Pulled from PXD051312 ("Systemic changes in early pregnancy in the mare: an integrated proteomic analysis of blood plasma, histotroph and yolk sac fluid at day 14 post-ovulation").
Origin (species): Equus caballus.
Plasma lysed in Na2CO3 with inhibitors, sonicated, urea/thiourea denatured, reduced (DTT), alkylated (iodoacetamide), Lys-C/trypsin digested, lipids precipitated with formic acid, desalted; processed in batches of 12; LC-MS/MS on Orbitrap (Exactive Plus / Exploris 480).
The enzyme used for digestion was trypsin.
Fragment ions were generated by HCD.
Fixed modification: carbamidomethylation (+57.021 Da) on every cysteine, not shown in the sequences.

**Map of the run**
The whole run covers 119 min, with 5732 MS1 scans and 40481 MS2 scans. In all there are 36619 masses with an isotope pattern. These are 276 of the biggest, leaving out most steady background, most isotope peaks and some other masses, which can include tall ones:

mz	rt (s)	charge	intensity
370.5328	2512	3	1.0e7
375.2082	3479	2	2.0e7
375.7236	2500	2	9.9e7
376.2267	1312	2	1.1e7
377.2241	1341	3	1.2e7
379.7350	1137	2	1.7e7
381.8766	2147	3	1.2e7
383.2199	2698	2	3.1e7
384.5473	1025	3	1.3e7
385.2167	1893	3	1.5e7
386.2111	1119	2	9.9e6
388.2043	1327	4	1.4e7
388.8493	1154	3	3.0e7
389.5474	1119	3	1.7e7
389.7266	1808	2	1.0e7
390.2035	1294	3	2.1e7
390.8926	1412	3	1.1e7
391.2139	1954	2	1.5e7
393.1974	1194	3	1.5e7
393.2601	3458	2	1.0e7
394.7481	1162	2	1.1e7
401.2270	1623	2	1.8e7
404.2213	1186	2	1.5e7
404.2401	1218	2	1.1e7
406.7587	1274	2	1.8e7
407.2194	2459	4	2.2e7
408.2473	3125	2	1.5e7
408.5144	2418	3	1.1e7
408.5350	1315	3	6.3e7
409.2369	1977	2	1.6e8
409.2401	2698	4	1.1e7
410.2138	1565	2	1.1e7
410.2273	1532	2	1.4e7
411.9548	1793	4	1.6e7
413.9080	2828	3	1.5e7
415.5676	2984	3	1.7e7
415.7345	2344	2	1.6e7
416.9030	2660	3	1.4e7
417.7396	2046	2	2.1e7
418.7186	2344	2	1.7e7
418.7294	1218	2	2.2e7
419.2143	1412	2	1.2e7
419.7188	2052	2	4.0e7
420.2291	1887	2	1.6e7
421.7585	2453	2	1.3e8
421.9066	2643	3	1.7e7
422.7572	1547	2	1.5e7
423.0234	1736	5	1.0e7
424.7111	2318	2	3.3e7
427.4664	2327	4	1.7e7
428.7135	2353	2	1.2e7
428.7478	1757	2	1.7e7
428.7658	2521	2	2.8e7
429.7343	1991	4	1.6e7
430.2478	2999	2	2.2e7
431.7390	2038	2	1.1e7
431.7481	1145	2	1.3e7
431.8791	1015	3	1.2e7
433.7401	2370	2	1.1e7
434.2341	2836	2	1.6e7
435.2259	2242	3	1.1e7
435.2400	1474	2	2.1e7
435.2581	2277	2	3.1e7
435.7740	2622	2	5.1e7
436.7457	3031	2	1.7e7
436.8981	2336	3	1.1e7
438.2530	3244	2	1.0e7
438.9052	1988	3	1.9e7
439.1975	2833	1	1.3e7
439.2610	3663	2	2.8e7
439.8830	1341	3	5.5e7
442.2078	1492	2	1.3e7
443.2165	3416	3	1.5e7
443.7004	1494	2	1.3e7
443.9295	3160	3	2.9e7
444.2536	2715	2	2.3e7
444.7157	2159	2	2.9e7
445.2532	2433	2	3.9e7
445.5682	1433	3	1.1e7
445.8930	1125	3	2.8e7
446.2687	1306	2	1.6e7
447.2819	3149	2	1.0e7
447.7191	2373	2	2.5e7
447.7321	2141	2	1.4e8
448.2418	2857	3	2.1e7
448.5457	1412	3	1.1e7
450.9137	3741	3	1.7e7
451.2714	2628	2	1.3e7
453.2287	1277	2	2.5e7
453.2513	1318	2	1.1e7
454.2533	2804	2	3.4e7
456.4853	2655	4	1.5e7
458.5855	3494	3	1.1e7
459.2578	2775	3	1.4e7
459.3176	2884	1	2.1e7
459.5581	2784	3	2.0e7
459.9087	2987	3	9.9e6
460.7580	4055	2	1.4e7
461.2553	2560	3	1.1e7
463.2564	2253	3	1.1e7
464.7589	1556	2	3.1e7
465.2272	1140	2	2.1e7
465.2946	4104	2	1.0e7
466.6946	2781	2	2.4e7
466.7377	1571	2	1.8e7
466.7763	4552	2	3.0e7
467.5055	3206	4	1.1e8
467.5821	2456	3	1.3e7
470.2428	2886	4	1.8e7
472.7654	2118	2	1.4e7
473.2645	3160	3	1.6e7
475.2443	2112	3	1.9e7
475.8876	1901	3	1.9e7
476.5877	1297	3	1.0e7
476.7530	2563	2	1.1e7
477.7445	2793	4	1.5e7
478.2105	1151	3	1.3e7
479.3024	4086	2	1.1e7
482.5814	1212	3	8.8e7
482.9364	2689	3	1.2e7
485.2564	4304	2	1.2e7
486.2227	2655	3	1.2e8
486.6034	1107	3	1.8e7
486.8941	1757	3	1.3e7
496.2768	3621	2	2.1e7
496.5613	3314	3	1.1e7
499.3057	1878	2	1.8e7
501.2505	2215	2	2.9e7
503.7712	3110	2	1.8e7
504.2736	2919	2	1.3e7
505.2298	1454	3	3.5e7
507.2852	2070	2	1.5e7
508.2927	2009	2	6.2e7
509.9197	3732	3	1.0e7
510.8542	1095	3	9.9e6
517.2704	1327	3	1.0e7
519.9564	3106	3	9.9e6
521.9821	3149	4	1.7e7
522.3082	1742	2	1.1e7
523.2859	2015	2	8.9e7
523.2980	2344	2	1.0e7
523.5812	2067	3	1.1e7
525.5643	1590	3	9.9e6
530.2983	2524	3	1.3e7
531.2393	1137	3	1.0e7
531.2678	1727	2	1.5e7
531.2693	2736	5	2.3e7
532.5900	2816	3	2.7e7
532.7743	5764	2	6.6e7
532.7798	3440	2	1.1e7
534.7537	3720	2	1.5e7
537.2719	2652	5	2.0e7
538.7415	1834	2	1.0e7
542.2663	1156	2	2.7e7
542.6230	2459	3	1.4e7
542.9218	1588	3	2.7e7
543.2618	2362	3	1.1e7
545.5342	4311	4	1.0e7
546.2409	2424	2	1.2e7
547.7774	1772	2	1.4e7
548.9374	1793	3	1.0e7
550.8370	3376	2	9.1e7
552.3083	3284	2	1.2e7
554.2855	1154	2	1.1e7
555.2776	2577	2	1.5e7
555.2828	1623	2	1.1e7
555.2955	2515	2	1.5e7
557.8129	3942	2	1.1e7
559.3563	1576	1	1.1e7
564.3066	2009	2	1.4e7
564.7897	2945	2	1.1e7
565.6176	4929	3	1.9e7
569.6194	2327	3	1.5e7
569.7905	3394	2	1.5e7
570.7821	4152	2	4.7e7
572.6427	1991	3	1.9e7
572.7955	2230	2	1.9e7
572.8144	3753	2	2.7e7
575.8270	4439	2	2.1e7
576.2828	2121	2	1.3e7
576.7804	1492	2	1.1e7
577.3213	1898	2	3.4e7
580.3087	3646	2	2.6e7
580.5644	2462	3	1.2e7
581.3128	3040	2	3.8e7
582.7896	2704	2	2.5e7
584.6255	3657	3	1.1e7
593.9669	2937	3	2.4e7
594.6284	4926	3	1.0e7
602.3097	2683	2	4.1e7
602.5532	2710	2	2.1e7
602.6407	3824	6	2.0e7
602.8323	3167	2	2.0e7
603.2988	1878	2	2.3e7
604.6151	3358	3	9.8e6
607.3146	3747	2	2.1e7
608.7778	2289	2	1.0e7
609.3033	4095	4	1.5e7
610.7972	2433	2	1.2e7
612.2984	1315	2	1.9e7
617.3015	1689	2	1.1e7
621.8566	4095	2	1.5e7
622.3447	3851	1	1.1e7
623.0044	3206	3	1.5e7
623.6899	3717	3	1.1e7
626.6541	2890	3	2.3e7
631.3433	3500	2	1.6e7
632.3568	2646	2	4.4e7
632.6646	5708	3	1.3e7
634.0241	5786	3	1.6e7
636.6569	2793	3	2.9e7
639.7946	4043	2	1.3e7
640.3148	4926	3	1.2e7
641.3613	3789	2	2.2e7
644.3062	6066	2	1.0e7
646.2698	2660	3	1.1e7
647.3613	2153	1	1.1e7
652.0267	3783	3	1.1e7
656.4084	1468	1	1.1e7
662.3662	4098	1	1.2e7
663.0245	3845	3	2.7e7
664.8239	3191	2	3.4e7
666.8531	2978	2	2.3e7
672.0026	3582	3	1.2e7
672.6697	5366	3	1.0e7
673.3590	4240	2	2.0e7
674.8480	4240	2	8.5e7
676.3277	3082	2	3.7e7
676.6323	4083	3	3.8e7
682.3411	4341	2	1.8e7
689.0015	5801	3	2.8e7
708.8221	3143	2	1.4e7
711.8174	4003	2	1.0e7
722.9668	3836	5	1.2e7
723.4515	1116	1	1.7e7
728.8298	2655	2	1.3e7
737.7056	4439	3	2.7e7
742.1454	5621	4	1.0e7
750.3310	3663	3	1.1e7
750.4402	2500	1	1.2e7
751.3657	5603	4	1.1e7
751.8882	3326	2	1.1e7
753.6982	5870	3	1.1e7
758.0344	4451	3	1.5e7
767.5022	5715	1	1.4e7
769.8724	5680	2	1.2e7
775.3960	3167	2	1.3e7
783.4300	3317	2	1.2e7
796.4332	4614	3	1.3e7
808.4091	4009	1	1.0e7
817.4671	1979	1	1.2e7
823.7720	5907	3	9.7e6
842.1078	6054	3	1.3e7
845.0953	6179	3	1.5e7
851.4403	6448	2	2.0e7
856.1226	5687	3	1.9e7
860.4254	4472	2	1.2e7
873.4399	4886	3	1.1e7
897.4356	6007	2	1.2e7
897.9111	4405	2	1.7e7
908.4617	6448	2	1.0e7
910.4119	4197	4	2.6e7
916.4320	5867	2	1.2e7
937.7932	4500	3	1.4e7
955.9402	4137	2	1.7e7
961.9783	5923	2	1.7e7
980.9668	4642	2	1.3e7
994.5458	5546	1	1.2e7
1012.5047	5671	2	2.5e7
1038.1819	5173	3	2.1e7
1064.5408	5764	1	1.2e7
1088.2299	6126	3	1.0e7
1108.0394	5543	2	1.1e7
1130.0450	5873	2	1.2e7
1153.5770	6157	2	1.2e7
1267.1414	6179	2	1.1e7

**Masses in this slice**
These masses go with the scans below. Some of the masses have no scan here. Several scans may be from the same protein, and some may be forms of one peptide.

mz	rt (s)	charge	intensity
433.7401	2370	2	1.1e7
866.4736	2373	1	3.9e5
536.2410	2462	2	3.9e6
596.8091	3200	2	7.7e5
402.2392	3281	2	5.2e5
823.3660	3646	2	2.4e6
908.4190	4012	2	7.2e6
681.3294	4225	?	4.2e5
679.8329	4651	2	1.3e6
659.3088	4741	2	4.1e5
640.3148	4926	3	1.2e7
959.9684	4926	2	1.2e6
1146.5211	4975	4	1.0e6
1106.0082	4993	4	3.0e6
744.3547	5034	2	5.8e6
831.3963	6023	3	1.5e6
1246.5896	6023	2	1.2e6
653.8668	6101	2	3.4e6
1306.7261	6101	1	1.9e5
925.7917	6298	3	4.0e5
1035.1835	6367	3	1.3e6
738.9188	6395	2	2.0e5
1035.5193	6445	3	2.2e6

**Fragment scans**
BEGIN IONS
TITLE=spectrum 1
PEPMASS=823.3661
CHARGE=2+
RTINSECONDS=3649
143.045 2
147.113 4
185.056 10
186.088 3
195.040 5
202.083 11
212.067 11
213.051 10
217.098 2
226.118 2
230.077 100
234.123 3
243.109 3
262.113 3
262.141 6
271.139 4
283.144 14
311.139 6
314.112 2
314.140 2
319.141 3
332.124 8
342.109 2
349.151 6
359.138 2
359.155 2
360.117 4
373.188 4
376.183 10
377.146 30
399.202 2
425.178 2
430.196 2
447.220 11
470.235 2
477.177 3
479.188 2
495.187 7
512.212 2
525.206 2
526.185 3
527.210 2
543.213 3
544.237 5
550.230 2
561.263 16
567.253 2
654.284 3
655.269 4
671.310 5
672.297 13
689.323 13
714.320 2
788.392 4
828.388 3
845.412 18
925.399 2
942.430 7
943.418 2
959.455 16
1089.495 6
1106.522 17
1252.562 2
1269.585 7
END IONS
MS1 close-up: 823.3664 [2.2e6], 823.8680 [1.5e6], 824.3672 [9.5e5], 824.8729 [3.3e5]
Candidate peptides:
- DNFYFNGVQNANDK (0.99)
Annotation: 147.11 (y(1)); 186.09 (internal NA); 202.08 (a(2)); 212.07 (b(2)-18); 213.05 (b(2)-17); 230.08 (b(2)); 243.11 (internal QN); 262.14 (y(2)); 271.14 (internal NGV); 283.14 (internal FY-28); 311.14 (internal FY); 319.14 (internal FNG); 349.15 (a(3)); 359.14 (b(3)-18); 359.16 (y(3)-17); 360.12 (b(3)-17); 376.18 (y(3)); 377.15 (b(3)); 399.20 (internal NGVQ); 430.20 (y(4)-17); 447.22 (y(4)); 544.24 (y(5)-17); 561.26 (y(5)); 671.31 (y(6)-18); 672.30 (y(6)-17); 689.32 (y(6)); 788.39 (y(7)); 828.39 (y(8)-17); 845.41 (y(8)); 942.43 (y(9)-17); 959.46 (y(9)); 1089.50 (y(10)-17); 1106.52 (y(10)); 1269.59 (y(11))

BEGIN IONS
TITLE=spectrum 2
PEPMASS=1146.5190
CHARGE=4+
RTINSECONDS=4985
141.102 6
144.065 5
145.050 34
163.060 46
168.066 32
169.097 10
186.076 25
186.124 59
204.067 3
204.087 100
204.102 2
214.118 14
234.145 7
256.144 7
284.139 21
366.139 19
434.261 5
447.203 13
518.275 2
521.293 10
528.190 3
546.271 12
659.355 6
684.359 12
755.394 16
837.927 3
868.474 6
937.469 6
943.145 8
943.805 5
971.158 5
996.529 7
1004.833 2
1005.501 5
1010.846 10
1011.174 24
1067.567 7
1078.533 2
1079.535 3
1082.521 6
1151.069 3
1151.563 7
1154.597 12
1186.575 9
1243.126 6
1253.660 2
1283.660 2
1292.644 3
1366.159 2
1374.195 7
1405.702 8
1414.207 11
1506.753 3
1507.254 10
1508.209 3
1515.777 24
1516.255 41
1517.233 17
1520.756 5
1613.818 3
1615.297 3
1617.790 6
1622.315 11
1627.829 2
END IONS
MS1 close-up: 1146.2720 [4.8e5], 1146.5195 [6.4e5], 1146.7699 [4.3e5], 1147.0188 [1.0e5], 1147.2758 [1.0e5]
Candidate peptides:
- NVPWYVLAGNHDHLGN(HexNAc2Hex7)VSAQIAYSSISK at M+2 (0.90)
Annotation: 144.07 (ox HexNAc fragment); 168.07 (ox HexNAc-2H2O); 186.08 (ox HexNAc-H2O); 186.12 (a(2)); 204.09 (ox HexNAc); 214.12 (b(2)); 234.15 (y(2)); 256.14 (internal PW-28); 284.14 (internal PW); 366.14 (ox HexHexNAc); 434.26 (y(4)); 447.20 (internal PWY); 521.29 (y(5)); 528.19 (ox Hex2HexNAc); 546.27 (internal VPWY); 659.36 (internal PWYVL); 684.36 (y(6)); 755.39 (y(7)); 868.47 (y(8)); 943.15 (y(26)^3+); 996.53 (y(9)); 1067.57 (y(10)); 1078.53 (b(20)-17^2+); 1154.60 (y(11)); 1253.66 (y(12)); 1405.70 (y(26)-17^2+); 1414.21 (y(26)^2+); 1520.76 (Y0^2+); 1622.32 (Y1^2+)

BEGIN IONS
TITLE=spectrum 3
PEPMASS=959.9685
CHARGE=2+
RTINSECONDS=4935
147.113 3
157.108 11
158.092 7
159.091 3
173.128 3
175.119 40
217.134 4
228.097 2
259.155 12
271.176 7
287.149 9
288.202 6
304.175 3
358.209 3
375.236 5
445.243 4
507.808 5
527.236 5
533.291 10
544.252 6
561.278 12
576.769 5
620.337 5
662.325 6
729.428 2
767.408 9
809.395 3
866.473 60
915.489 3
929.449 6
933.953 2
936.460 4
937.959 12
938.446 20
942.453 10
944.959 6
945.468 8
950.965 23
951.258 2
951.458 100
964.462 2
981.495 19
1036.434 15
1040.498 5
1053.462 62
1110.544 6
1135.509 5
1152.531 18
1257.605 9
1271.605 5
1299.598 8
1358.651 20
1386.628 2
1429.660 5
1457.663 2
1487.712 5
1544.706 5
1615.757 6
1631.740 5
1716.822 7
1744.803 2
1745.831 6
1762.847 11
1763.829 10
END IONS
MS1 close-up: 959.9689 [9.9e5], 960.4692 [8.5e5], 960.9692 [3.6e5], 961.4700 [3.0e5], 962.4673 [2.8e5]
Candidate peptides:
- RFQETFEDVFSASSLR (0.99)
Annotation: 157.11 (y(1)-18); 158.09 (y(1)-17); 175.12 (y(1)); 271.18 (y(2)-17); 287.15 (b(2)-17); 288.20 (y(2)); 304.18 (b(2)); 358.21 (y(3)-17); 375.24 (y(3)); 445.24 (y(4)-17); 527.24 (b(8)^2+); 544.25 (b(4)-17); 561.28 (b(4)); 576.77 (b(9)^2+); 620.34 (y(6)); 662.33 (b(5)); 767.41 (y(7)); 809.40 (b(6)); 866.47 (y(8)); 938.45 (b(7)); 950.97 (p-18^2+); 951.46 (p-17^2+); 964.46 (y(9)-17); 981.50 (y(9)); 1036.43 (b(8)-17); 1053.46 (b(8)); 1110.54 (y(10)); 1135.51 (b(9)-17); 1152.53 (b(9)); 1257.61 (y(11)); 1271.61 (a(10)); 1299.60 (b(10)); 1358.65 (y(12)); 1386.63 (b(11)); 1457.66 (b(12)); 1487.71 (y(13)); 1544.71 (b(13)); 1615.76 (y(14)); 1631.74 (b(14)); 1716.82 (a(15)); 1744.80 (b(15)); 1762.85 (y(15))

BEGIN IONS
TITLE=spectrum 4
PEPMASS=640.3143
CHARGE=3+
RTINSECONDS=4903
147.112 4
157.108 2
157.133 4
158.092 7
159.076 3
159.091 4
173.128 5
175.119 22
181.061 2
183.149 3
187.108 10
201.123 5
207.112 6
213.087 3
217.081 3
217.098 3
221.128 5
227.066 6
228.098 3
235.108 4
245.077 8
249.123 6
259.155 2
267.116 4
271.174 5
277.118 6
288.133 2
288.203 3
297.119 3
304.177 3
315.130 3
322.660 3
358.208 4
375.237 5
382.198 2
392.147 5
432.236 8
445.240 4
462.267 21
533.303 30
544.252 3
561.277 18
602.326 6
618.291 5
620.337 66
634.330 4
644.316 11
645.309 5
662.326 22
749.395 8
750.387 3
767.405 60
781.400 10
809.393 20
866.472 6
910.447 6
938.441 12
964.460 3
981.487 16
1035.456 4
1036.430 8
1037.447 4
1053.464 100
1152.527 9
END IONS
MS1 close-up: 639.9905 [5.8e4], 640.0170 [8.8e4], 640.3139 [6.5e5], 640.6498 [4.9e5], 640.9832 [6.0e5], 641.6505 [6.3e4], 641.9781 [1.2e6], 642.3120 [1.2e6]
The same neutral mass as scan 3, at another charge. Shared peaks include that scan's b(8), b(9), y(1), y(2), y(3), y(6), y(7) and y(8).
Candidate peptides:
- RFQETFEDVFSASSLR (0.99)
Annotation: 157.11 (y(1)-18); 158.09 (y(1)-17); 159.08 (internal SA); 173.13 (internal SL-28); 175.12 (y(1)); 201.12 (internal SL); 207.11 (internal FS-28); 217.08 (internal ED-28); 217.10 (internal FS-18); 221.13 (internal TF-28); 227.07 (internal ED-18); 235.11 (internal FS); 245.08 (internal ED); 249.12 (internal TF); 271.17 (y(2)-17); 277.12 (internal FE); 288.20 (y(2)); 304.18 (b(2)); 322.66 (b(5)-18^2+); 358.21 (y(3)-17); 375.24 (y(3)); 392.15 (internal FED); 432.24 (b(3)); 445.24 (y(4)-17); 462.27 (y(4)); 533.30 (y(5)); 544.25 (b(4)-17); 561.28 (b(4)); 602.33 (y(6)-18); 620.34 (y(6)); 634.33 (a(5)); 644.32 (b(5)-18); 662.33 (b(5)); 749.40 (y(7)-18); 767.41 (y(7)); 781.40 (a(6)); 809.39 (b(6)); 866.47 (y(8)); 910.45 (a(7)); 938.44 (b(7)); 1035.46 (b(8)-18); 1036.43 (b(8)-17); 1053.46 (b(8)); 1152.53 (b(9))

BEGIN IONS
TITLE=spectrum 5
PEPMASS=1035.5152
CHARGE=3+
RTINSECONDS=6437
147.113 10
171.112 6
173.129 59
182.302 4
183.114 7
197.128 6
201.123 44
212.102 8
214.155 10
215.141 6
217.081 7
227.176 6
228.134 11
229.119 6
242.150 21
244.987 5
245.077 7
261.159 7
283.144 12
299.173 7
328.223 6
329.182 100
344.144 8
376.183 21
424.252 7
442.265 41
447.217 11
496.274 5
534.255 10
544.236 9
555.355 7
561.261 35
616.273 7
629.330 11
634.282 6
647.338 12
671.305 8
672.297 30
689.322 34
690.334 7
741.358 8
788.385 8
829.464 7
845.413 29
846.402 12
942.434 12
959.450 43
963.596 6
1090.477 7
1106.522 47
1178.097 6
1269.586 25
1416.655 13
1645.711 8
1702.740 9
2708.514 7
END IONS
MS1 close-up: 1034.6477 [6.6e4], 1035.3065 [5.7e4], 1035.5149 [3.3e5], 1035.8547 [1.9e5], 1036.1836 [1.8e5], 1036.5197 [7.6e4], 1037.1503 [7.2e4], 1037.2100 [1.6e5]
Candidate peptides:
- TVQILGTDFILSLGDNFYFNGVQNANDK at M+1 (0.98)
Annotation: 147.11 (y(1)); 171.11 (internal LG); 173.13 (a(2)); 183.11 (b(2)-18); 201.12 (b(2)); 214.16 (internal QI-28); 217.08 (internal TD); 227.18 (internal IL); 228.13 (internal VQ); 242.15 (internal QI); 261.16 (internal FI); 329.18 (b(3)); 376.18 (y(3)); 424.25 (b(4)-18); 442.27 (b(4)); 447.22 (y(4)); 544.24 (y(5)-17); 555.36 (b(5)); 561.26 (y(5)); 671.31 (y(6)-18); 672.30 (y(6)-17); 689.32 (y(6)); 788.39 (y(7)); 845.41 (y(8)); 942.43 (y(9)-17); 959.45 (y(9)); 1106.52 (y(10)); 1269.59 (y(11)); 1416.66 (y(12)); 1645.71 (y(14)); 1702.74 (y(15))

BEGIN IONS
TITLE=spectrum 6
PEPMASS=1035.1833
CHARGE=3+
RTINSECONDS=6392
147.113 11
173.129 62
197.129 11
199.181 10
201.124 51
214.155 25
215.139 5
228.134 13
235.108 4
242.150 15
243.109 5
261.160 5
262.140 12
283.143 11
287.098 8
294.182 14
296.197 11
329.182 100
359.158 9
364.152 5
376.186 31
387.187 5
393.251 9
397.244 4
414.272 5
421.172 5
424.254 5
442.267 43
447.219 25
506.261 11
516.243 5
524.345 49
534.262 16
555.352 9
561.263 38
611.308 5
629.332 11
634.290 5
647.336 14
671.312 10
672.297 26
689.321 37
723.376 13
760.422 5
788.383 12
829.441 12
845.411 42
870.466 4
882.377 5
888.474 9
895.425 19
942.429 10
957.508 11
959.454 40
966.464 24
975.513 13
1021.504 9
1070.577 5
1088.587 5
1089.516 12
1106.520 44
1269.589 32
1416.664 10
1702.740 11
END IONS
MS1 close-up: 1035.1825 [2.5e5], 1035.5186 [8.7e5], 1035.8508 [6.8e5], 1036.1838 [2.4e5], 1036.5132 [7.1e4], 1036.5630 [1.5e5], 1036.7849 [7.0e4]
Relative to scan 1, this peptide measures about 1457.81 Da heavier. The peaks in common include that scan's y(4), y(5), y(6), y(7), y(8), y(9), y(10) and y(11).
Candidate peptides:
- TVQILGTDFILSLGDNFYFNGVQNANDK (0.99)
Annotation: 147.11 (y(1)); 173.13 (a(2)); 201.12 (b(2)); 214.16 (internal QI-28); 228.13 (internal VQ); 242.15 (internal QI); 243.11 (internal QN); 261.16 (internal FI); 262.14 (y(2)); 287.10 (internal GDN); 329.18 (b(3)); 359.16 (y(3)-17); 364.15 (internal TDF); 376.19 (y(3)); 387.19 (internal LGTD); 414.27 (a(4)); 421.17 (internal GTDF); 424.25 (b(4)-18); 442.27 (b(4)); 447.22 (y(4)); 555.35 (b(5)); 561.26 (y(5)); 671.31 (y(6)-18); 672.30 (y(6)-17); 689.32 (y(6)); 788.38 (y(7)); 845.41 (y(8)); 942.43 (y(9)-17); 957.51 (b(9)-18); 959.45 (y(9)); 975.51 (b(9)); 1106.52 (y(10)); 1269.59 (y(11)); 1416.66 (y(12)); 1702.74 (y(15))

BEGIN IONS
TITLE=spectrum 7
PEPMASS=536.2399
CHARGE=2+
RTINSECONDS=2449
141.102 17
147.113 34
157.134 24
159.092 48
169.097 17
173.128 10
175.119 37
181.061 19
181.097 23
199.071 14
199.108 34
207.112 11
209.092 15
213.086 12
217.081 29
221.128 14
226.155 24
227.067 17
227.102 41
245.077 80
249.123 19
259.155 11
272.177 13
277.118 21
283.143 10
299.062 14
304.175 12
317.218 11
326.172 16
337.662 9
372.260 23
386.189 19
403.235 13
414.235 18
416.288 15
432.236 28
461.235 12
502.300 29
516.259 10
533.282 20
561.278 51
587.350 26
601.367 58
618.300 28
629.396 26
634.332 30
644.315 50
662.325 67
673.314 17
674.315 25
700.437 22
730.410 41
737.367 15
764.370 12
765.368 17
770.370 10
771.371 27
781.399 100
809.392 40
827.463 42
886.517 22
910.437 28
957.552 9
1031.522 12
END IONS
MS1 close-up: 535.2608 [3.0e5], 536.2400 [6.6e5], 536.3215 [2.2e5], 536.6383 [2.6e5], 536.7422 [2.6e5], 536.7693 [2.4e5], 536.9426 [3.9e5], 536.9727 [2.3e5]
Compared with scan 4, this peptide measures about 847.46 Da lighter. The peaks in common include that scan's b(2), b(3), b(4), b(5) and b(6).
Candidate peptides:
- RFQETFED (0.95)
Annotation: 245.08 (y(2)-18); 304.18 (b(2)); 432.24 (b(3)); 533.28 (a(4)); 561.28 (b(4)); 634.33 (a(5)); 644.32 (b(5)-18); 662.33 (b(5)); 781.40 (a(6)); 809.39 (b(6))

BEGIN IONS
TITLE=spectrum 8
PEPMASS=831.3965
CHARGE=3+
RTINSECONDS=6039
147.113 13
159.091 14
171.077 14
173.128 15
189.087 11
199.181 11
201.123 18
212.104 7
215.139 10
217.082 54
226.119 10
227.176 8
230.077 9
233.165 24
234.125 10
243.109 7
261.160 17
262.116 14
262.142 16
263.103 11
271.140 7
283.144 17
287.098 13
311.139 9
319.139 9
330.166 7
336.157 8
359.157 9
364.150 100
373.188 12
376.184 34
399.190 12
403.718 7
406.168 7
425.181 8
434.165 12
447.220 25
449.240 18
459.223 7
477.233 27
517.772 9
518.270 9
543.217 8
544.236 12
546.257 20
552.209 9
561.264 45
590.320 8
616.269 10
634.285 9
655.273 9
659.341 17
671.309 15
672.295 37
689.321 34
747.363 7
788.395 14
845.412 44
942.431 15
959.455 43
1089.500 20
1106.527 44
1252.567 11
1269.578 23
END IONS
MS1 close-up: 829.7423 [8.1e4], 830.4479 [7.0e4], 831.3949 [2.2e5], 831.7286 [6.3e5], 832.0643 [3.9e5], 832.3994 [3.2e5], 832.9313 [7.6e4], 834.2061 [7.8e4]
Against scan 6, this peptide measures about 611.36 Da lighter. Shared peaks include that scan's y(4), y(5), y(6), y(7), y(8), y(9), y(10) and y(11). Moved by the same mass: that scan's b(9) to 364.15 (b(3) here).
Candidate peptides:
- TDFILSLGDNFYFNGVQNANDK (0.99)
Annotation: 147.11 (y(1)); 173.13 (internal LS-28); 189.09 (a(2)); 199.18 (internal IL-28); 201.12 (internal LS); 217.08 (b(2)); 227.18 (internal IL); 230.08 (internal DN); 233.17 (internal FI-28); 243.11 (internal QN); 261.16 (internal FI); 262.14 (y(2)); 263.10 (internal DF); 271.14 (internal NGV); 283.14 (internal FY-28); 287.10 (internal GDN); 311.14 (internal FY); 319.14 (internal FNG); 336.16 (a(3)); 359.16 (y(3)-17); 364.15 (b(3)); 376.18 (y(3)); 425.18 (internal NFY); 434.17 (internal GDNF); 447.22 (y(4)); 449.24 (a(4)); 459.22 (b(4)-18); 477.23 (b(4)); 544.24 (y(5)-17); 561.26 (y(5)); 590.32 (b(5)); 659.34 (b(6)-18); 671.31 (y(6)-18); 672.30 (y(6)-17); 689.32 (y(6)); 788.40 (y(7)); 845.41 (y(8)); 942.43 (y(9)-17); 959.46 (y(9)); 1089.50 (y(10)-17); 1106.53 (y(10)); 1252.57 (y(11)-17); 1269.58 (y(11))

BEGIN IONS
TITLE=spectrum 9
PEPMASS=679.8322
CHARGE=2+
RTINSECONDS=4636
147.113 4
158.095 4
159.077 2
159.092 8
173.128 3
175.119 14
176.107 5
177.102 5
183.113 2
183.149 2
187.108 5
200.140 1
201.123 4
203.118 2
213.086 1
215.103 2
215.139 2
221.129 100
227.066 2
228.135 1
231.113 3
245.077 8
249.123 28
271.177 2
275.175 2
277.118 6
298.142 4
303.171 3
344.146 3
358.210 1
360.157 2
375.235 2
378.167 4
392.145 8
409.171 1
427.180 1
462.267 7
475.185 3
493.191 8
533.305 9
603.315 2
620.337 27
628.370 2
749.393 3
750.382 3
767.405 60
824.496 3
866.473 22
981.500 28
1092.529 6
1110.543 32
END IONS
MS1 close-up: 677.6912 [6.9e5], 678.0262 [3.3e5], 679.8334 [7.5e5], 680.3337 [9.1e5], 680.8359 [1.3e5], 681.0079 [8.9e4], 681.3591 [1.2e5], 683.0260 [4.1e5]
Compared with scan 4, this peptide measures about 560.27 Da lighter. Shared peaks include scan 4's y(1), y(3), y(4), y(5), y(6), y(7) and y(8). Shifted by that mass: that scan's b(6) to 249.12 (b(2) here), b(7) to 378.17 (b(3) here), b(8) to 493.19 (b(4) here).
Candidate peptides:
- TFEDVFSASSLR (0.99)
Annotation: 158.10 (y(1)-17); 159.08 (internal SA); 173.13 (internal SL-28); 175.12 (y(1)); 183.11 (internal SL-18); 187.11 (internal DV-28); 201.12 (internal SL); 215.10 (internal DV); 221.13 (a(2)); 227.07 (internal ED-18); 231.11 (b(2)-18); 245.08 (internal ED); 249.12 (b(2)); 271.18 (y(2)-17); 277.12 (internal FE); 344.15 (internal EDV); 358.21 (y(3)-17); 360.16 (b(3)-18); 375.24 (y(3)); 378.17 (b(3)); 392.15 (internal FED); 462.27 (y(4)); 475.19 (b(4)-18); 493.19 (b(4)); 533.31 (y(5)); 603.32 (y(6)-17); 620.34 (y(6)); 749.39 (y(7)-18); 750.38 (y(7)-17); 767.41 (y(7)); 866.47 (y(8)); 981.50 (y(9)); 1092.53 (y(10)-18); 1110.54 (y(10))

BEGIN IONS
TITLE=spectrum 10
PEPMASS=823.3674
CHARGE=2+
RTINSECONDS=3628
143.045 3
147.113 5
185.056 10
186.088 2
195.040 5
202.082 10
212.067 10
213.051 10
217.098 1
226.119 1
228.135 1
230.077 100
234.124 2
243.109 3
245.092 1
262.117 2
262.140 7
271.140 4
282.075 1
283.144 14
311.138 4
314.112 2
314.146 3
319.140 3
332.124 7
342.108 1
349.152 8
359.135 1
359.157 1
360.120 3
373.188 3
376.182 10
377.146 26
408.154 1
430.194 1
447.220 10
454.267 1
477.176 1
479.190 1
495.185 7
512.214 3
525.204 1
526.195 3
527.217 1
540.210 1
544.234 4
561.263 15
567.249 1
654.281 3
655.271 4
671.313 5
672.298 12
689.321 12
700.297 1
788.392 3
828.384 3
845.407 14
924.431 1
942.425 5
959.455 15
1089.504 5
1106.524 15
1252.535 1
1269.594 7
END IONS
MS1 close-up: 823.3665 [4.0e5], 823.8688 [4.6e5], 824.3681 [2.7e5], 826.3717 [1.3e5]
Same precursor as scan 1 and at about the same time. Shared peaks include scan 1's y(4), y(5), y(6), y(7), y(8), y(9), y(10) and y(11).
Candidate peptides:
- DNFYFNGVQNANDK (0.99)
Annotation: 147.11 (y(1)); 186.09 (internal NA); 202.08 (a(2)); 212.07 (b(2)-18); 213.05 (b(2)-17); 228.14 (internal VQ); 230.08 (b(2)); 234.12 (internal NF-28); 243.11 (internal QN); 262.12 (internal NF); 262.14 (y(2)); 271.14 (internal NGV); 283.14 (internal FY-28); 311.14 (internal FY); 314.15 (internal QNA); 319.14 (internal FNG); 349.15 (a(3)); 359.14 (b(3)-18); 359.16 (y(3)-17); 360.12 (b(3)-17); 376.18 (y(3)); 377.15 (b(3)); 430.19 (y(4)-17); 447.22 (y(4)); 512.21 (a(4)); 540.21 (b(4)); 544.23 (y(5)-17); 561.26 (y(5)); 671.31 (y(6)-18); 672.30 (y(6)-17); 689.32 (y(6)); 788.39 (y(7)); 828.38 (y(8)-17); 845.41 (y(8)); 942.43 (y(9)-17); 959.46 (y(9)); 1089.50 (y(10)-17); 1106.52 (y(10)); 1252.54 (b(11)-18); 1269.59 (y(11))

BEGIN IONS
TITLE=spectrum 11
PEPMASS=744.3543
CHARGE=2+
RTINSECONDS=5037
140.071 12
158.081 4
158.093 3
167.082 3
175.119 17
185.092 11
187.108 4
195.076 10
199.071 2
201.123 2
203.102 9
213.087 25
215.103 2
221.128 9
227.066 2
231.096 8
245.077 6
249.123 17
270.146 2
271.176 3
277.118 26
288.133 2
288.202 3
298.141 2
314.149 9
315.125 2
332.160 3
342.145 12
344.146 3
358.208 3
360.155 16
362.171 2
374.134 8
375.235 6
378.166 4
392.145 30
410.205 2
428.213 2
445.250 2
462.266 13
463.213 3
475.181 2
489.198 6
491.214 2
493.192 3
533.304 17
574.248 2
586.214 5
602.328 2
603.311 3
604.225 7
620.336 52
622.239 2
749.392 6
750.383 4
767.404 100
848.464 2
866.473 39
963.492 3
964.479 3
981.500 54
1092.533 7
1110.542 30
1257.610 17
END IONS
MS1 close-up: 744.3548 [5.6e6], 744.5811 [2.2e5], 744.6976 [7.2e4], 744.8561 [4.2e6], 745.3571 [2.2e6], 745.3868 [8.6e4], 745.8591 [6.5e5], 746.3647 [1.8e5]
Against scan 9, this peptide measures about 129.04 Da heavier. The peaks in common include that scan's y(3), y(4), y(5), y(6), y(7), y(8), y(9) and y(10). Moved by the same mass: that scan's b(2) to 378.17 (b(3) here), b(4) to 622.24 (b(5) here).
Candidate peptides:
- ETFEDVFSASSLR (0.99)
Annotation: 158.09 (y(1)-17); 175.12 (y(1)); 187.11 (internal DV-28); 201.12 (internal SL); 203.10 (a(2)); 213.09 (b(2)-18); 215.10 (internal DV); 221.13 (internal TF-28); 227.07 (internal ED-18); 231.10 (b(2)); 245.08 (internal ED); 249.12 (internal TF); 271.18 (y(2)-17); 277.12 (internal FE); 288.20 (y(2)); 344.15 (internal EDV); 358.21 (y(3)-17); 360.16 (b(3)-18); 362.17 (internal DVF); 374.13 (internal FED-18); 375.24 (y(3)); 378.17 (b(3)); 392.15 (internal FED); 462.27 (y(4)); 489.20 (b(4)-18); 491.21 (internal FEDV); 493.19 (internal TFED); 533.30 (y(5)); 602.33 (y(6)-18); 603.31 (y(6)-17); 604.23 (b(5)-18); 620.34 (y(6)); 622.24 (b(5)); 749.39 (y(7)-18); 750.38 (y(7)-17); 767.40 (y(7)); 848.46 (y(8)-18); 866.47 (y(8)); 963.49 (y(9)-18); 964.48 (y(9)-17); 981.50 (y(9)); 1092.53 (y(10)-18); 1110.54 (y(10)); 1257.61 (y(11))

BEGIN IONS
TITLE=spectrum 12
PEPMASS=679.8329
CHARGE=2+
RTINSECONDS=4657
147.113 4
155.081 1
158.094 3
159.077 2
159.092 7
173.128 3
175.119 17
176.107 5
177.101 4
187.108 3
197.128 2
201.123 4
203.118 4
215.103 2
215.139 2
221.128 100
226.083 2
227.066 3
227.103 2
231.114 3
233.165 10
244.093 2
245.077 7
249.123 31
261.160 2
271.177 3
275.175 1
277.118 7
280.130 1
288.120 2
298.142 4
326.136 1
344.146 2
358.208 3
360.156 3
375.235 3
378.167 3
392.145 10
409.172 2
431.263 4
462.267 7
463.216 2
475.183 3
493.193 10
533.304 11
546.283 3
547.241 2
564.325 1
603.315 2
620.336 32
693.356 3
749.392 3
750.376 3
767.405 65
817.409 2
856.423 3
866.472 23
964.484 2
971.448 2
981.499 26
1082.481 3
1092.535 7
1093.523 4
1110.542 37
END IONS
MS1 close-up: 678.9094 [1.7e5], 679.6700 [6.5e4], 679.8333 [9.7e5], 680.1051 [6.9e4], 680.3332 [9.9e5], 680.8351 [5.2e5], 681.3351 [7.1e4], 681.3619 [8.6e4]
Same precursor as scan 9 and at about the same time. Recurring here: scan 9's y(3), y(4), y(5), y(6), y(7), y(8), y(9) and y(10).
Candidate peptides:
- TFEDVFSASSLR (0.99)
Annotation: 158.09 (y(1)-17); 159.08 (internal SA); 173.13 (internal SL-28); 175.12 (y(1)); 187.11 (internal DV-28); 201.12 (internal SL); 215.10 (internal DV); 221.13 (a(2)); 227.07 (internal ED-18); 231.11 (b(2)-18); 245.08 (internal ED); 249.12 (b(2)); 271.18 (y(2)-17); 277.12 (internal FE); 326.14 (internal EDV-18); 344.15 (internal EDV); 358.21 (y(3)-17); 360.16 (b(3)-18); 375.24 (y(3)); 378.17 (b(3)); 392.15 (internal FED); 462.27 (y(4)); 475.18 (b(4)-18); 493.19 (b(4)); 533.30 (y(5)); 603.32 (y(6)-17); 620.34 (y(6)); 749.39 (y(7)-18); 750.38 (y(7)-17); 767.41 (y(7)); 866.47 (y(8)); 981.50 (y(9)); 1092.54 (y(10)-18); 1093.52 (y(10)-17); 1110.54 (y(10))

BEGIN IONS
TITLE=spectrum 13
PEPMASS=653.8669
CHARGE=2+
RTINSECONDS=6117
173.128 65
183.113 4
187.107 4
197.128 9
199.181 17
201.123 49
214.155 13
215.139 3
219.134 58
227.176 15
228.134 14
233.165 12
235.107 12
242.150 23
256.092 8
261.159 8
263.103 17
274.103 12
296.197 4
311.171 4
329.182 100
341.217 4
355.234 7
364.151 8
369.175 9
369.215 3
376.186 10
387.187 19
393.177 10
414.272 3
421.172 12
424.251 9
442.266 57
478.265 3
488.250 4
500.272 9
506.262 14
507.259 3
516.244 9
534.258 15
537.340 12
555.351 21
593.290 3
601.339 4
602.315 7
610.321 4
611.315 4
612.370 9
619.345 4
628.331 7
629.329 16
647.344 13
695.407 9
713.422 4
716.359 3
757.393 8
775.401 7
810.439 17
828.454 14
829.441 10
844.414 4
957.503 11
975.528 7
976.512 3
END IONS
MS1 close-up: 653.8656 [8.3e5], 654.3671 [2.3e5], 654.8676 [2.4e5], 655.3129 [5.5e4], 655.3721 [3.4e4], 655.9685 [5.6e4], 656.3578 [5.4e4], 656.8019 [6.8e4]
Relative to scan 6, the neutral mass is about 1796.81 Da lighter. Shared peaks include scan 6's b(2), b(3), b(4) and b(5).
Candidate peptides:
- TVQILGTDFILS (0.99)
Annotation: 173.13 (a(2)); 183.11 (b(2)-18); 199.18 (internal IL-28); 201.12 (b(2)); 214.16 (internal QI-28); 219.13 (y(2)); 227.18 (internal IL); 228.13 (internal VQ); 233.17 (internal FI-28); 235.11 (internal DF-28); 242.15 (internal QI); 256.09 (internal GTD-18); 261.16 (internal FI); 263.10 (internal DF); 274.10 (internal GTD); 311.17 (b(3)-18); 329.18 (b(3)); 341.22 (internal VQI); 355.23 (internal QIL); 364.15 (internal TDF); 376.19 (internal DFI); 387.19 (internal LGTD); 414.27 (a(4)); 421.17 (internal GTDF); 424.25 (b(4)-18); 442.27 (b(4)); 537.34 (b(5)-18); 555.35 (b(5)); 612.37 (b(6)); 695.41 (b(7)-18); 713.42 (b(7)); 810.44 (b(8)-18); 828.45 (b(8)); 957.50 (b(9)-18)

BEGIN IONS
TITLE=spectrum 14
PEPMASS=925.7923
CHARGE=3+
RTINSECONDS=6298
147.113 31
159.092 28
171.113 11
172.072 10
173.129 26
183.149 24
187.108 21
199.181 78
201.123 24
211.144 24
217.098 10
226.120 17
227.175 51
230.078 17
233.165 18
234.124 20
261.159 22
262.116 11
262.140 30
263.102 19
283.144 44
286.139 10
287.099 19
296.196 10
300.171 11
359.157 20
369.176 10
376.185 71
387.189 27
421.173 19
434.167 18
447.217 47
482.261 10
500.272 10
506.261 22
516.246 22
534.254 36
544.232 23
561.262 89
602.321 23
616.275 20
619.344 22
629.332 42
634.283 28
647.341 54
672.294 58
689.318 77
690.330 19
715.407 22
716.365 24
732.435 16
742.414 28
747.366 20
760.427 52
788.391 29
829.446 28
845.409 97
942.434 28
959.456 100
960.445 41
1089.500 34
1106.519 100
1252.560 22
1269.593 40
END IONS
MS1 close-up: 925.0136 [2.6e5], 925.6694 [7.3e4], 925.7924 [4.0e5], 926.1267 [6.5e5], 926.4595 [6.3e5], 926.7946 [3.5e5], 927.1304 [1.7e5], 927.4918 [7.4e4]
Compared with scan 8, the neutral mass is about 283.19 Da heavier. Shared peaks include that scan's y(4), y(5), y(6), y(7), y(8), y(9), y(10) and y(11). Moved by the same mass: scan 8's b(2) to 500.27 (b(5) here), b(3) to 647.34 (b(6) here), b(4) to 760.43 (b(7) here).
Candidate peptides:
- ILGTDFILSLGDNFYFNGVQNANDK (0.99)
Annotation: 147.11 (y(1)); 171.11 (internal LG); 172.07 (internal NG); 173.13 (internal LS-28); 199.18 (a(2)); 201.12 (internal LS); 227.18 (b(2)); 230.08 (internal DN); 233.17 (internal FI-28); 261.16 (internal FI); 262.14 (y(2)); 263.10 (internal DF); 286.14 (internal LGD); 287.10 (internal GDN); 359.16 (y(3)-17); 376.19 (y(3)); 387.19 (internal LGTD); 421.17 (internal GTDF); 434.17 (internal GDNF); 447.22 (y(4)); 482.26 (b(5)-18); 500.27 (b(5)); 544.23 (y(5)-17); 561.26 (y(5)); 619.34 (a(6)); 629.33 (b(6)-18); 647.34 (b(6)); 672.29 (y(6)-17); 689.32 (y(6)); 742.41 (b(7)-18); 760.43 (b(7)); 788.39 (y(7)); 845.41 (y(8)); 942.43 (y(9)-17); 959.46 (y(9)); 1089.50 (y(10)-17); 1106.52 (y(10)); 1252.56 (y(11)-17); 1269.59 (y(11))

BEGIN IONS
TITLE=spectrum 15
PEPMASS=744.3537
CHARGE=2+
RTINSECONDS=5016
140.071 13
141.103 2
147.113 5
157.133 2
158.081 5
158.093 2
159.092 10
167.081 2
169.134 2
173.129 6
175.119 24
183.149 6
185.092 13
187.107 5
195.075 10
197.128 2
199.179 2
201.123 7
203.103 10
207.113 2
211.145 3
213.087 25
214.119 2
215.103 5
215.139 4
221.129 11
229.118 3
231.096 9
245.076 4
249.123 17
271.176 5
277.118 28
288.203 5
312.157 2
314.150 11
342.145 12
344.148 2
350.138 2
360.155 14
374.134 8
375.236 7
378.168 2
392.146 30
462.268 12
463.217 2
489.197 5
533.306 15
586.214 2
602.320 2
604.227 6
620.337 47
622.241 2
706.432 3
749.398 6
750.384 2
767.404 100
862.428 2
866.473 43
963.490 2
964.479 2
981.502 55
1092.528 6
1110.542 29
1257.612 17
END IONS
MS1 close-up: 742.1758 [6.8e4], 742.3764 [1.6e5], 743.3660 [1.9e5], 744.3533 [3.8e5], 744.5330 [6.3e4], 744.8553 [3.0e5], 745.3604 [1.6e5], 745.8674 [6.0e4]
Same precursor as scan 11 and at about the same time. Shared peaks include that scan's y(4), y(5), y(6), y(7), y(8), y(9), y(10) and y(11).
Candidate peptides:
- ETFEDVFSASSLR (0.99)
Annotation: 158.09 (y(1)-17); 173.13 (internal SL-28); 175.12 (y(1)); 187.11 (internal DV-28); 201.12 (internal SL); 203.10 (a(2)); 213.09 (b(2)-18); 215.10 (internal DV); 221.13 (internal TF-28); 231.10 (b(2)); 245.08 (internal ED); 249.12 (internal TF); 271.18 (y(2)-17); 277.12 (internal FE); 288.20 (y(2)); 344.15 (internal EDV); 360.16 (b(3)-18); 374.13 (internal FED-18); 375.24 (y(3)); 378.17 (b(3)); 392.15 (internal FED); 462.27 (y(4)); 489.20 (b(4)-18); 533.31 (y(5)); 602.32 (y(6)-18); 604.23 (b(5)-18); 620.34 (y(6)); 622.24 (b(5)); 749.40 (y(7)-18); 750.38 (y(7)-17); 767.40 (y(7)); 866.47 (y(8)); 963.49 (y(9)-18); 964.48 (y(9)-17); 981.50 (y(9)); 1092.53 (y(10)-18); 1110.54 (y(10)); 1257.61 (y(11))

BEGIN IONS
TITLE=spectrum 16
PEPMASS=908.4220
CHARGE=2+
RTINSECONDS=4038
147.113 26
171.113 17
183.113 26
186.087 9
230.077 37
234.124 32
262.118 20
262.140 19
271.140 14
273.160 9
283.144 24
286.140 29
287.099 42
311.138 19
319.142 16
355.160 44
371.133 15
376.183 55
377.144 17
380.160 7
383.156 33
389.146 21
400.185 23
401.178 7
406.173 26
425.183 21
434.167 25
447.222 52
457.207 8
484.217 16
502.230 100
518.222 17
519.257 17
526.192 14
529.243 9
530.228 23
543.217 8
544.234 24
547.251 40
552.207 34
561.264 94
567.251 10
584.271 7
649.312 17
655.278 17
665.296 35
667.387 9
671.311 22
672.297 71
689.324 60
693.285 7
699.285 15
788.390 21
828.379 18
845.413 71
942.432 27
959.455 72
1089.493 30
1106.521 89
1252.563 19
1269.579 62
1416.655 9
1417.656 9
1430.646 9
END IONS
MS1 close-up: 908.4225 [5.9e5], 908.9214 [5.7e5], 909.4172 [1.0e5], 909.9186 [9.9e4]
Relative to scan 10, this peptide measures about 170.11 Da heavier. Shared peaks include that scan's y(4), y(5), y(6), y(7), y(8), y(9), y(10) and y(11). Moved by the same mass: that scan's b(2) to 400.19 (b(4) here), b(3) to 547.25 (b(5) here).
Candidate peptides:
- LGDNFYFNGVQNANDK (0.99)
Annotation: 147.11 (y(1)); 171.11 (b(2)); 186.09 (internal NA); 230.08 (internal DN); 234.12 (internal NF-28); 262.12 (internal NF); 262.14 (y(2)); 271.14 (internal NGV); 283.14 (internal FY-28); 286.14 (b(3)); 287.10 (internal GDN); 311.14 (internal FY); 319.14 (internal FNG); 376.18 (y(3)); 377.14 (internal DNF); 383.16 (b(4)-17); 400.19 (b(4)); 425.18 (internal NFY); 434.17 (internal GDNF); 447.22 (y(4)); 519.26 (a(5)); 529.24 (b(5)-18); 530.23 (b(5)-17); 544.23 (y(5)-17); 547.25 (b(5)); 561.26 (y(5)); 671.31 (y(6)-18); 672.30 (y(6)-17); 689.32 (y(6)); 693.29 (b(6)-17); 788.39 (y(7)); 828.38 (y(8)-17); 845.41 (y(8)); 942.43 (y(9)-17); 959.46 (y(9)); 1089.49 (y(10)-17); 1106.52 (y(10)); 1252.56 (y(11)-17); 1269.58 (y(11)); 1416.66 (y(12)); 1417.66 (y(12) isotope)

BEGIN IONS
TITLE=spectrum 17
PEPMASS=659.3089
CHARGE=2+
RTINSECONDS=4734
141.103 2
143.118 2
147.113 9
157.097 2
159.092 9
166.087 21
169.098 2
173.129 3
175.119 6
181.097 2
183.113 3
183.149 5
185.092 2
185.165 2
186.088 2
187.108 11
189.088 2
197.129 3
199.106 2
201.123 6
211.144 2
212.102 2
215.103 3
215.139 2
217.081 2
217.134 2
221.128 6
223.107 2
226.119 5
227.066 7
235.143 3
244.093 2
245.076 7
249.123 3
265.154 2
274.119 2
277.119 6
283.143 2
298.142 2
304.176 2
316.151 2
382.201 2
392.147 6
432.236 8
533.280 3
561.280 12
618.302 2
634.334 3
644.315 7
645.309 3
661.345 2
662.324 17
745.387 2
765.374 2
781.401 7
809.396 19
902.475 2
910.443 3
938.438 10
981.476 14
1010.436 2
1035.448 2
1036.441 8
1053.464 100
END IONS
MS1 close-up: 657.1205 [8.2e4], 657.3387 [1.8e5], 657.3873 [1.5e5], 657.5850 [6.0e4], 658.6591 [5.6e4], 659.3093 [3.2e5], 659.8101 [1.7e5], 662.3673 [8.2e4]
Against scan 7, the neutral mass is about 246.14 Da heavier. Shared peaks include scan 7's b(2), b(3), b(4), b(5) and b(6).
Candidate peptides:
- RFQETFEDVF (0.99)
Annotation: 166.09 (y(1)); 187.11 (internal DV-28); 215.10 (internal DV); 217.08 (internal ED-28); 221.13 (internal TF-28); 227.07 (internal ED-18); 245.08 (internal ED); 249.12 (internal TF); 265.15 (y(2)); 277.12 (internal FE); 304.18 (b(2)); 392.15 (internal FED); 432.24 (b(3)); 533.28 (a(4)); 561.28 (b(4)); 634.33 (a(5)); 644.32 (b(5)-18); 662.32 (b(5)); 781.40 (a(6)); 809.40 (b(6)); 910.44 (a(7)); 938.44 (b(7)); 1035.45 (b(8)-18); 1036.44 (b(8)-17); 1053.46 (b(8))

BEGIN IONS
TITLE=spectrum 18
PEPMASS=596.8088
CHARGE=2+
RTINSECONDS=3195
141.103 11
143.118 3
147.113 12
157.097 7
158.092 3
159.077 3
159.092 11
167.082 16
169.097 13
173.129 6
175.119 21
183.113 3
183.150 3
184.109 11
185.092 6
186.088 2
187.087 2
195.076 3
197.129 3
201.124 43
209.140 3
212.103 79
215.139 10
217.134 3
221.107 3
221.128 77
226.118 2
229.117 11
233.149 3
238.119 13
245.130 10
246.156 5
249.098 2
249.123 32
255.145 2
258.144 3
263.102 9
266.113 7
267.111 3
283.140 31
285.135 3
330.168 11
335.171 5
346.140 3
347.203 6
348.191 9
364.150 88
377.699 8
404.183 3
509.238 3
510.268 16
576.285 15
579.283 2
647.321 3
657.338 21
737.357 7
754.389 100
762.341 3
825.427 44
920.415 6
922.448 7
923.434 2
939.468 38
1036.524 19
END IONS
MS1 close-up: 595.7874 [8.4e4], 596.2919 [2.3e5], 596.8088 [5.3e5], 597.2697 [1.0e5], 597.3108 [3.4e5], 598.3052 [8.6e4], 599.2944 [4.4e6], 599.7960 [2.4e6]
Candidate peptides:
- GVPNAPFYTAR (0.99)
Annotation: 157.10 (b(2)); 158.09 (y(1)-17); 175.12 (y(1)); 246.16 (y(2)); 283.14 (internal PNA); 347.20 (y(3)); 377.70 (y(6)^2+); 509.24 (internal PFYT); 510.27 (y(4)); 657.34 (y(5)); 737.36 (y(6)-17); 754.39 (y(6)); 825.43 (y(7)); 922.45 (y(8)-17); 939.47 (y(8)); 1036.52 (y(9))

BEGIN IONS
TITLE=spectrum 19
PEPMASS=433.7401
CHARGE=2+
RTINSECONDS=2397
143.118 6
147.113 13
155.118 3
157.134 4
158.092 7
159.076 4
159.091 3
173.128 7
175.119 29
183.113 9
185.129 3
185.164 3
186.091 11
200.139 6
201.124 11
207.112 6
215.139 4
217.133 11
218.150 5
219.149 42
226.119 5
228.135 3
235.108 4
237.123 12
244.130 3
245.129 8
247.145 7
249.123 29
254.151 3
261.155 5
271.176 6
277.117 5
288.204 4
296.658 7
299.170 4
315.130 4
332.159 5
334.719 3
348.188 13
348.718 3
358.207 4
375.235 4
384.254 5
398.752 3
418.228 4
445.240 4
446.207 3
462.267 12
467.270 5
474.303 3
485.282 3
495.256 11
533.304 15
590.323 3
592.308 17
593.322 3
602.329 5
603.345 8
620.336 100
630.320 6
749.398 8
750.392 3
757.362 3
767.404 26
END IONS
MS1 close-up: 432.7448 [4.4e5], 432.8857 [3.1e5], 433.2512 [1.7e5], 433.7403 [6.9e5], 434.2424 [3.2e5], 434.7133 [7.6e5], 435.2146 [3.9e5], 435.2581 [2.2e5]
Compared with scan 9, the neutral mass is about 492.18 Da lighter. Recurring here: scan 9's y(1), y(3), y(4), y(5), y(6) and y(7).
Candidate peptides:
- VFSASSLR (0.99)
Annotation: 158.09 (y(1)-17); 159.08 (internal SA); 173.13 (internal SL-28); 175.12 (y(1)); 183.11 (internal SL-18); 201.12 (internal SL); 207.11 (internal FS-28); 219.15 (a(2)); 235.11 (internal FS); 247.15 (b(2)); 271.18 (y(2)-17); 288.20 (y(2)); 358.21 (y(3)-17); 375.24 (y(3)); 445.24 (y(4)-17); 462.27 (y(4)); 533.30 (y(5)); 602.33 (y(6)-18); 620.34 (y(6)); 749.40 (y(7)-18); 767.40 (y(7))

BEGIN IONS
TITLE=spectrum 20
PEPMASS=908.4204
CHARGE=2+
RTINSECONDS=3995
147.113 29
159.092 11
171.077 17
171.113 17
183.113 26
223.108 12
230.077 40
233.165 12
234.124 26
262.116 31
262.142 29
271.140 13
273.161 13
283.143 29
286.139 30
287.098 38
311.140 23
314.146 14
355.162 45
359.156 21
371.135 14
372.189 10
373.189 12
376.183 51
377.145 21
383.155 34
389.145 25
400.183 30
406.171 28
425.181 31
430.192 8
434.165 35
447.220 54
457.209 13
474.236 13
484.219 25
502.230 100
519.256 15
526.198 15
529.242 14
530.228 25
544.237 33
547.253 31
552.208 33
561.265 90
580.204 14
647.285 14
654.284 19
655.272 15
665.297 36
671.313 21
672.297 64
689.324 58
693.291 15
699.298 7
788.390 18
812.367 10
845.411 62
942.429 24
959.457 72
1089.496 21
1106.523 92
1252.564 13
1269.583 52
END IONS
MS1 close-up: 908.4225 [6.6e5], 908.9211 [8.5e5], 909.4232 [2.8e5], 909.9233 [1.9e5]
The same precursor as scan 16. The peaks in common include scan 16's y(4), y(5), y(6), y(7), y(8), y(9), y(10) and y(11).
Candidate peptides:
- LGDNFYFNGVQNANDK (0.99)
Annotation: 147.11 (y(1)); 171.11 (b(2)); 230.08 (internal DN); 262.14 (y(2)); 271.14 (internal NGV); 283.14 (internal FY-28); 286.14 (b(3)); 287.10 (internal GDN); 311.14 (internal FY); 314.15 (internal QNA); 359.16 (y(3)-17); 372.19 (a(4)); 376.18 (y(3)); 377.15 (internal DNF); 383.16 (b(4)-17); 400.18 (b(4)); 425.18 (internal NFY); 430.19 (y(4)-17); 434.17 (internal GDNF); 447.22 (y(4)); 519.26 (a(5)); 529.24 (b(5)-18); 530.23 (b(5)-17); 544.24 (y(5)-17); 547.25 (b(5)); 561.27 (y(5)); 671.31 (y(6)-18); 672.30 (y(6)-17); 689.32 (y(6)); 693.29 (b(6)-17); 788.39 (y(7)); 845.41 (y(8)); 942.43 (y(9)-17); 959.46 (y(9)); 1089.50 (y(10)-17); 1106.52 (y(10)); 1252.56 (y(11)-17); 1269.58 (y(11))

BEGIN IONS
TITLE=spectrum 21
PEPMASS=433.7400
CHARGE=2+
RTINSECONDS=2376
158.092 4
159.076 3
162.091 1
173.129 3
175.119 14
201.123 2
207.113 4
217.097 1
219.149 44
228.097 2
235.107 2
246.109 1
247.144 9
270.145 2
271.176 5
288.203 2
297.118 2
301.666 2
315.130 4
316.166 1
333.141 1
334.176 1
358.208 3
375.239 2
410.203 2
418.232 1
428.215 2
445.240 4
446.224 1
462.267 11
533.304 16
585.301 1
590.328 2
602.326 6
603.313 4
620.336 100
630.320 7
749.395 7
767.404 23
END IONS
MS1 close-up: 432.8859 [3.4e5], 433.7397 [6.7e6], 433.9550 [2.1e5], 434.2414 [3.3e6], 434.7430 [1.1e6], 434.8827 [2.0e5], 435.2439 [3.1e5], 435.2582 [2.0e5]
Same precursor as scan 19 and at about the same time. Recurring here: that scan's b(2), y(1), y(2), y(3), y(4), y(5), y(6) and y(7).
Candidate peptides:
- VFSASSLR (0.99)
Annotation: 158.09 (y(1)-17); 159.08 (internal SA); 173.13 (internal SL-28); 175.12 (y(1)); 201.12 (internal SL); 207.11 (internal FS-28); 217.10 (internal FS-18); 219.15 (a(2)); 228.10 (internal SAS-18); 235.11 (internal FS); 246.11 (internal SAS); 247.14 (b(2)); 271.18 (y(2)-17); 288.20 (y(2)); 301.67 (y(6)-18^2+); 316.17 (b(3)-18); 333.14 (internal SASS); 334.18 (b(3)); 358.21 (y(3)-17); 375.24 (y(3)); 445.24 (y(4)-17); 462.27 (y(4)); 533.30 (y(5)); 602.33 (y(6)-18); 603.31 (y(6)-17); 620.34 (y(6)); 749.40 (y(7)-18); 767.40 (y(7))

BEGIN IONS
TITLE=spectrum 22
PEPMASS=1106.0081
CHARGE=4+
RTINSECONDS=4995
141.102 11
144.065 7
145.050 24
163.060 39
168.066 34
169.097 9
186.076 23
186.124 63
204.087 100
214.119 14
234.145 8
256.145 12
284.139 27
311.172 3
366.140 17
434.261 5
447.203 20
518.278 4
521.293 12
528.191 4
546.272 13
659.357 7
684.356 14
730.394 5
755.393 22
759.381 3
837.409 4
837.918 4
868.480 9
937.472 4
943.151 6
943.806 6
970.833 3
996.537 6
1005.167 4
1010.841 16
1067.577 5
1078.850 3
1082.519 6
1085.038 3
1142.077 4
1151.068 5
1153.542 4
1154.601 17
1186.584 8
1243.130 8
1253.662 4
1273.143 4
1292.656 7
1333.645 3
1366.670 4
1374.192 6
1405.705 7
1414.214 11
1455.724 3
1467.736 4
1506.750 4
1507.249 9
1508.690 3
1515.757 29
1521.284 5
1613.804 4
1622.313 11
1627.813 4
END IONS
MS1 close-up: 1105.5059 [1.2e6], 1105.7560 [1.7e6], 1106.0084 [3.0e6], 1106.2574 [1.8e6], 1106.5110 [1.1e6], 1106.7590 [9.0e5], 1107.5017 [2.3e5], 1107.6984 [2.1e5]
Candidate peptides: unassigned

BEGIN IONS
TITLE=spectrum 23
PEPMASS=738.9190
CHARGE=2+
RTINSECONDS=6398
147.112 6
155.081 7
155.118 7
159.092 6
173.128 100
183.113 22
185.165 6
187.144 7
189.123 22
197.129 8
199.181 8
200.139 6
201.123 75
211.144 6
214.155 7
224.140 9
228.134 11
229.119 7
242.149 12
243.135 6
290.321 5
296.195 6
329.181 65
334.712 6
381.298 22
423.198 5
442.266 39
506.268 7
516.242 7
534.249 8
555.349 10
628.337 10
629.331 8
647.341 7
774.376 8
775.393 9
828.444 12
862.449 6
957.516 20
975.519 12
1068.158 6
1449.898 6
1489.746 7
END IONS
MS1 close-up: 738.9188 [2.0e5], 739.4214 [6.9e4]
Compared with scan 13, the neutral mass is about 170.10 Da heavier. The peaks in common include that scan's b(2), b(3), b(4), b(5) and b(8).
Candidate peptides:
- TVQILGTDFILSLG (0.99)
Annotation: 173.13 (a(2)); 183.11 (b(2)-18); 189.12 (y(2)); 200.14 (internal VQ-28); 201.12 (b(2)); 214.16 (internal QI-28); 228.13 (internal VQ); 242.15 (internal QI); 329.18 (b(3)); 442.27 (b(4)); 555.35 (b(5)); 828.44 (b(8)); 975.52 (b(9))

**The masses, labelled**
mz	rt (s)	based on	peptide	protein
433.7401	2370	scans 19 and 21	VFSASSLR	ACP5
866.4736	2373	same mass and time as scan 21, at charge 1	VFSASSLR	ACP5
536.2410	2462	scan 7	RFQETFED	ACP5
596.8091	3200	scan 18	GVPNAPFYTAR	ACP5
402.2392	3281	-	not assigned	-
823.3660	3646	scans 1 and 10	DNFYFNGVQNANDK	ACP5
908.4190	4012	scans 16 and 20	LGDNFYFNGVQNANDK	ACP5
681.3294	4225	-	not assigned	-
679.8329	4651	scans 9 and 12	TFEDVFSASSLR	ACP5
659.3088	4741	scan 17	RFQETFEDVF	ACP5
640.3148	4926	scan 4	RFQETFEDVFSASSLR	ACP5
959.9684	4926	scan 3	RFQETFEDVFSASSLR	ACP5
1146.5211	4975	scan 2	NVPWYVLAGNHDHLGN(HexNAc2Hex7)VSAQIAYSSISK at M+2	ACP5
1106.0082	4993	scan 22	not assigned	-
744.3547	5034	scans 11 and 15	ETFEDVFSASSLR	ACP5
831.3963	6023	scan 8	TDFILSLGDNFYFNGVQNANDK	ACP5
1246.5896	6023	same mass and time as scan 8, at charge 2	TDFILSLGDNFYFNGVQNANDK	ACP5
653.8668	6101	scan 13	TVQILGTDFILS	ACP5
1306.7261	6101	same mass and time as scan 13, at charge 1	TVQILGTDFILS	ACP5
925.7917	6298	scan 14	ILGTDFILSLGDNFYFNGVQNANDK	ACP5
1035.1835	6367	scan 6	TVQILGTDFILSLGDNFYFNGVQNANDK	ACP5
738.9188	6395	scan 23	TVQILGTDFILSLG	ACP5
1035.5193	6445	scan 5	TVQILGTDFILSLGDNFYFNGVQNANDK at M+1	ACP5

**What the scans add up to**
- Scans 1, 2, 3, 4, 5, 6, 7, 8, 9, 10, 11, 12, 13, 14, 15, 16, 17, 18, 19, 20, 21 and 23: 15 peptides of Tartrate-resistant acid phosphatase type 5 (ACP5, F6WFF6). These scans cover residues 36-46 and 57-128 of its 335 residues.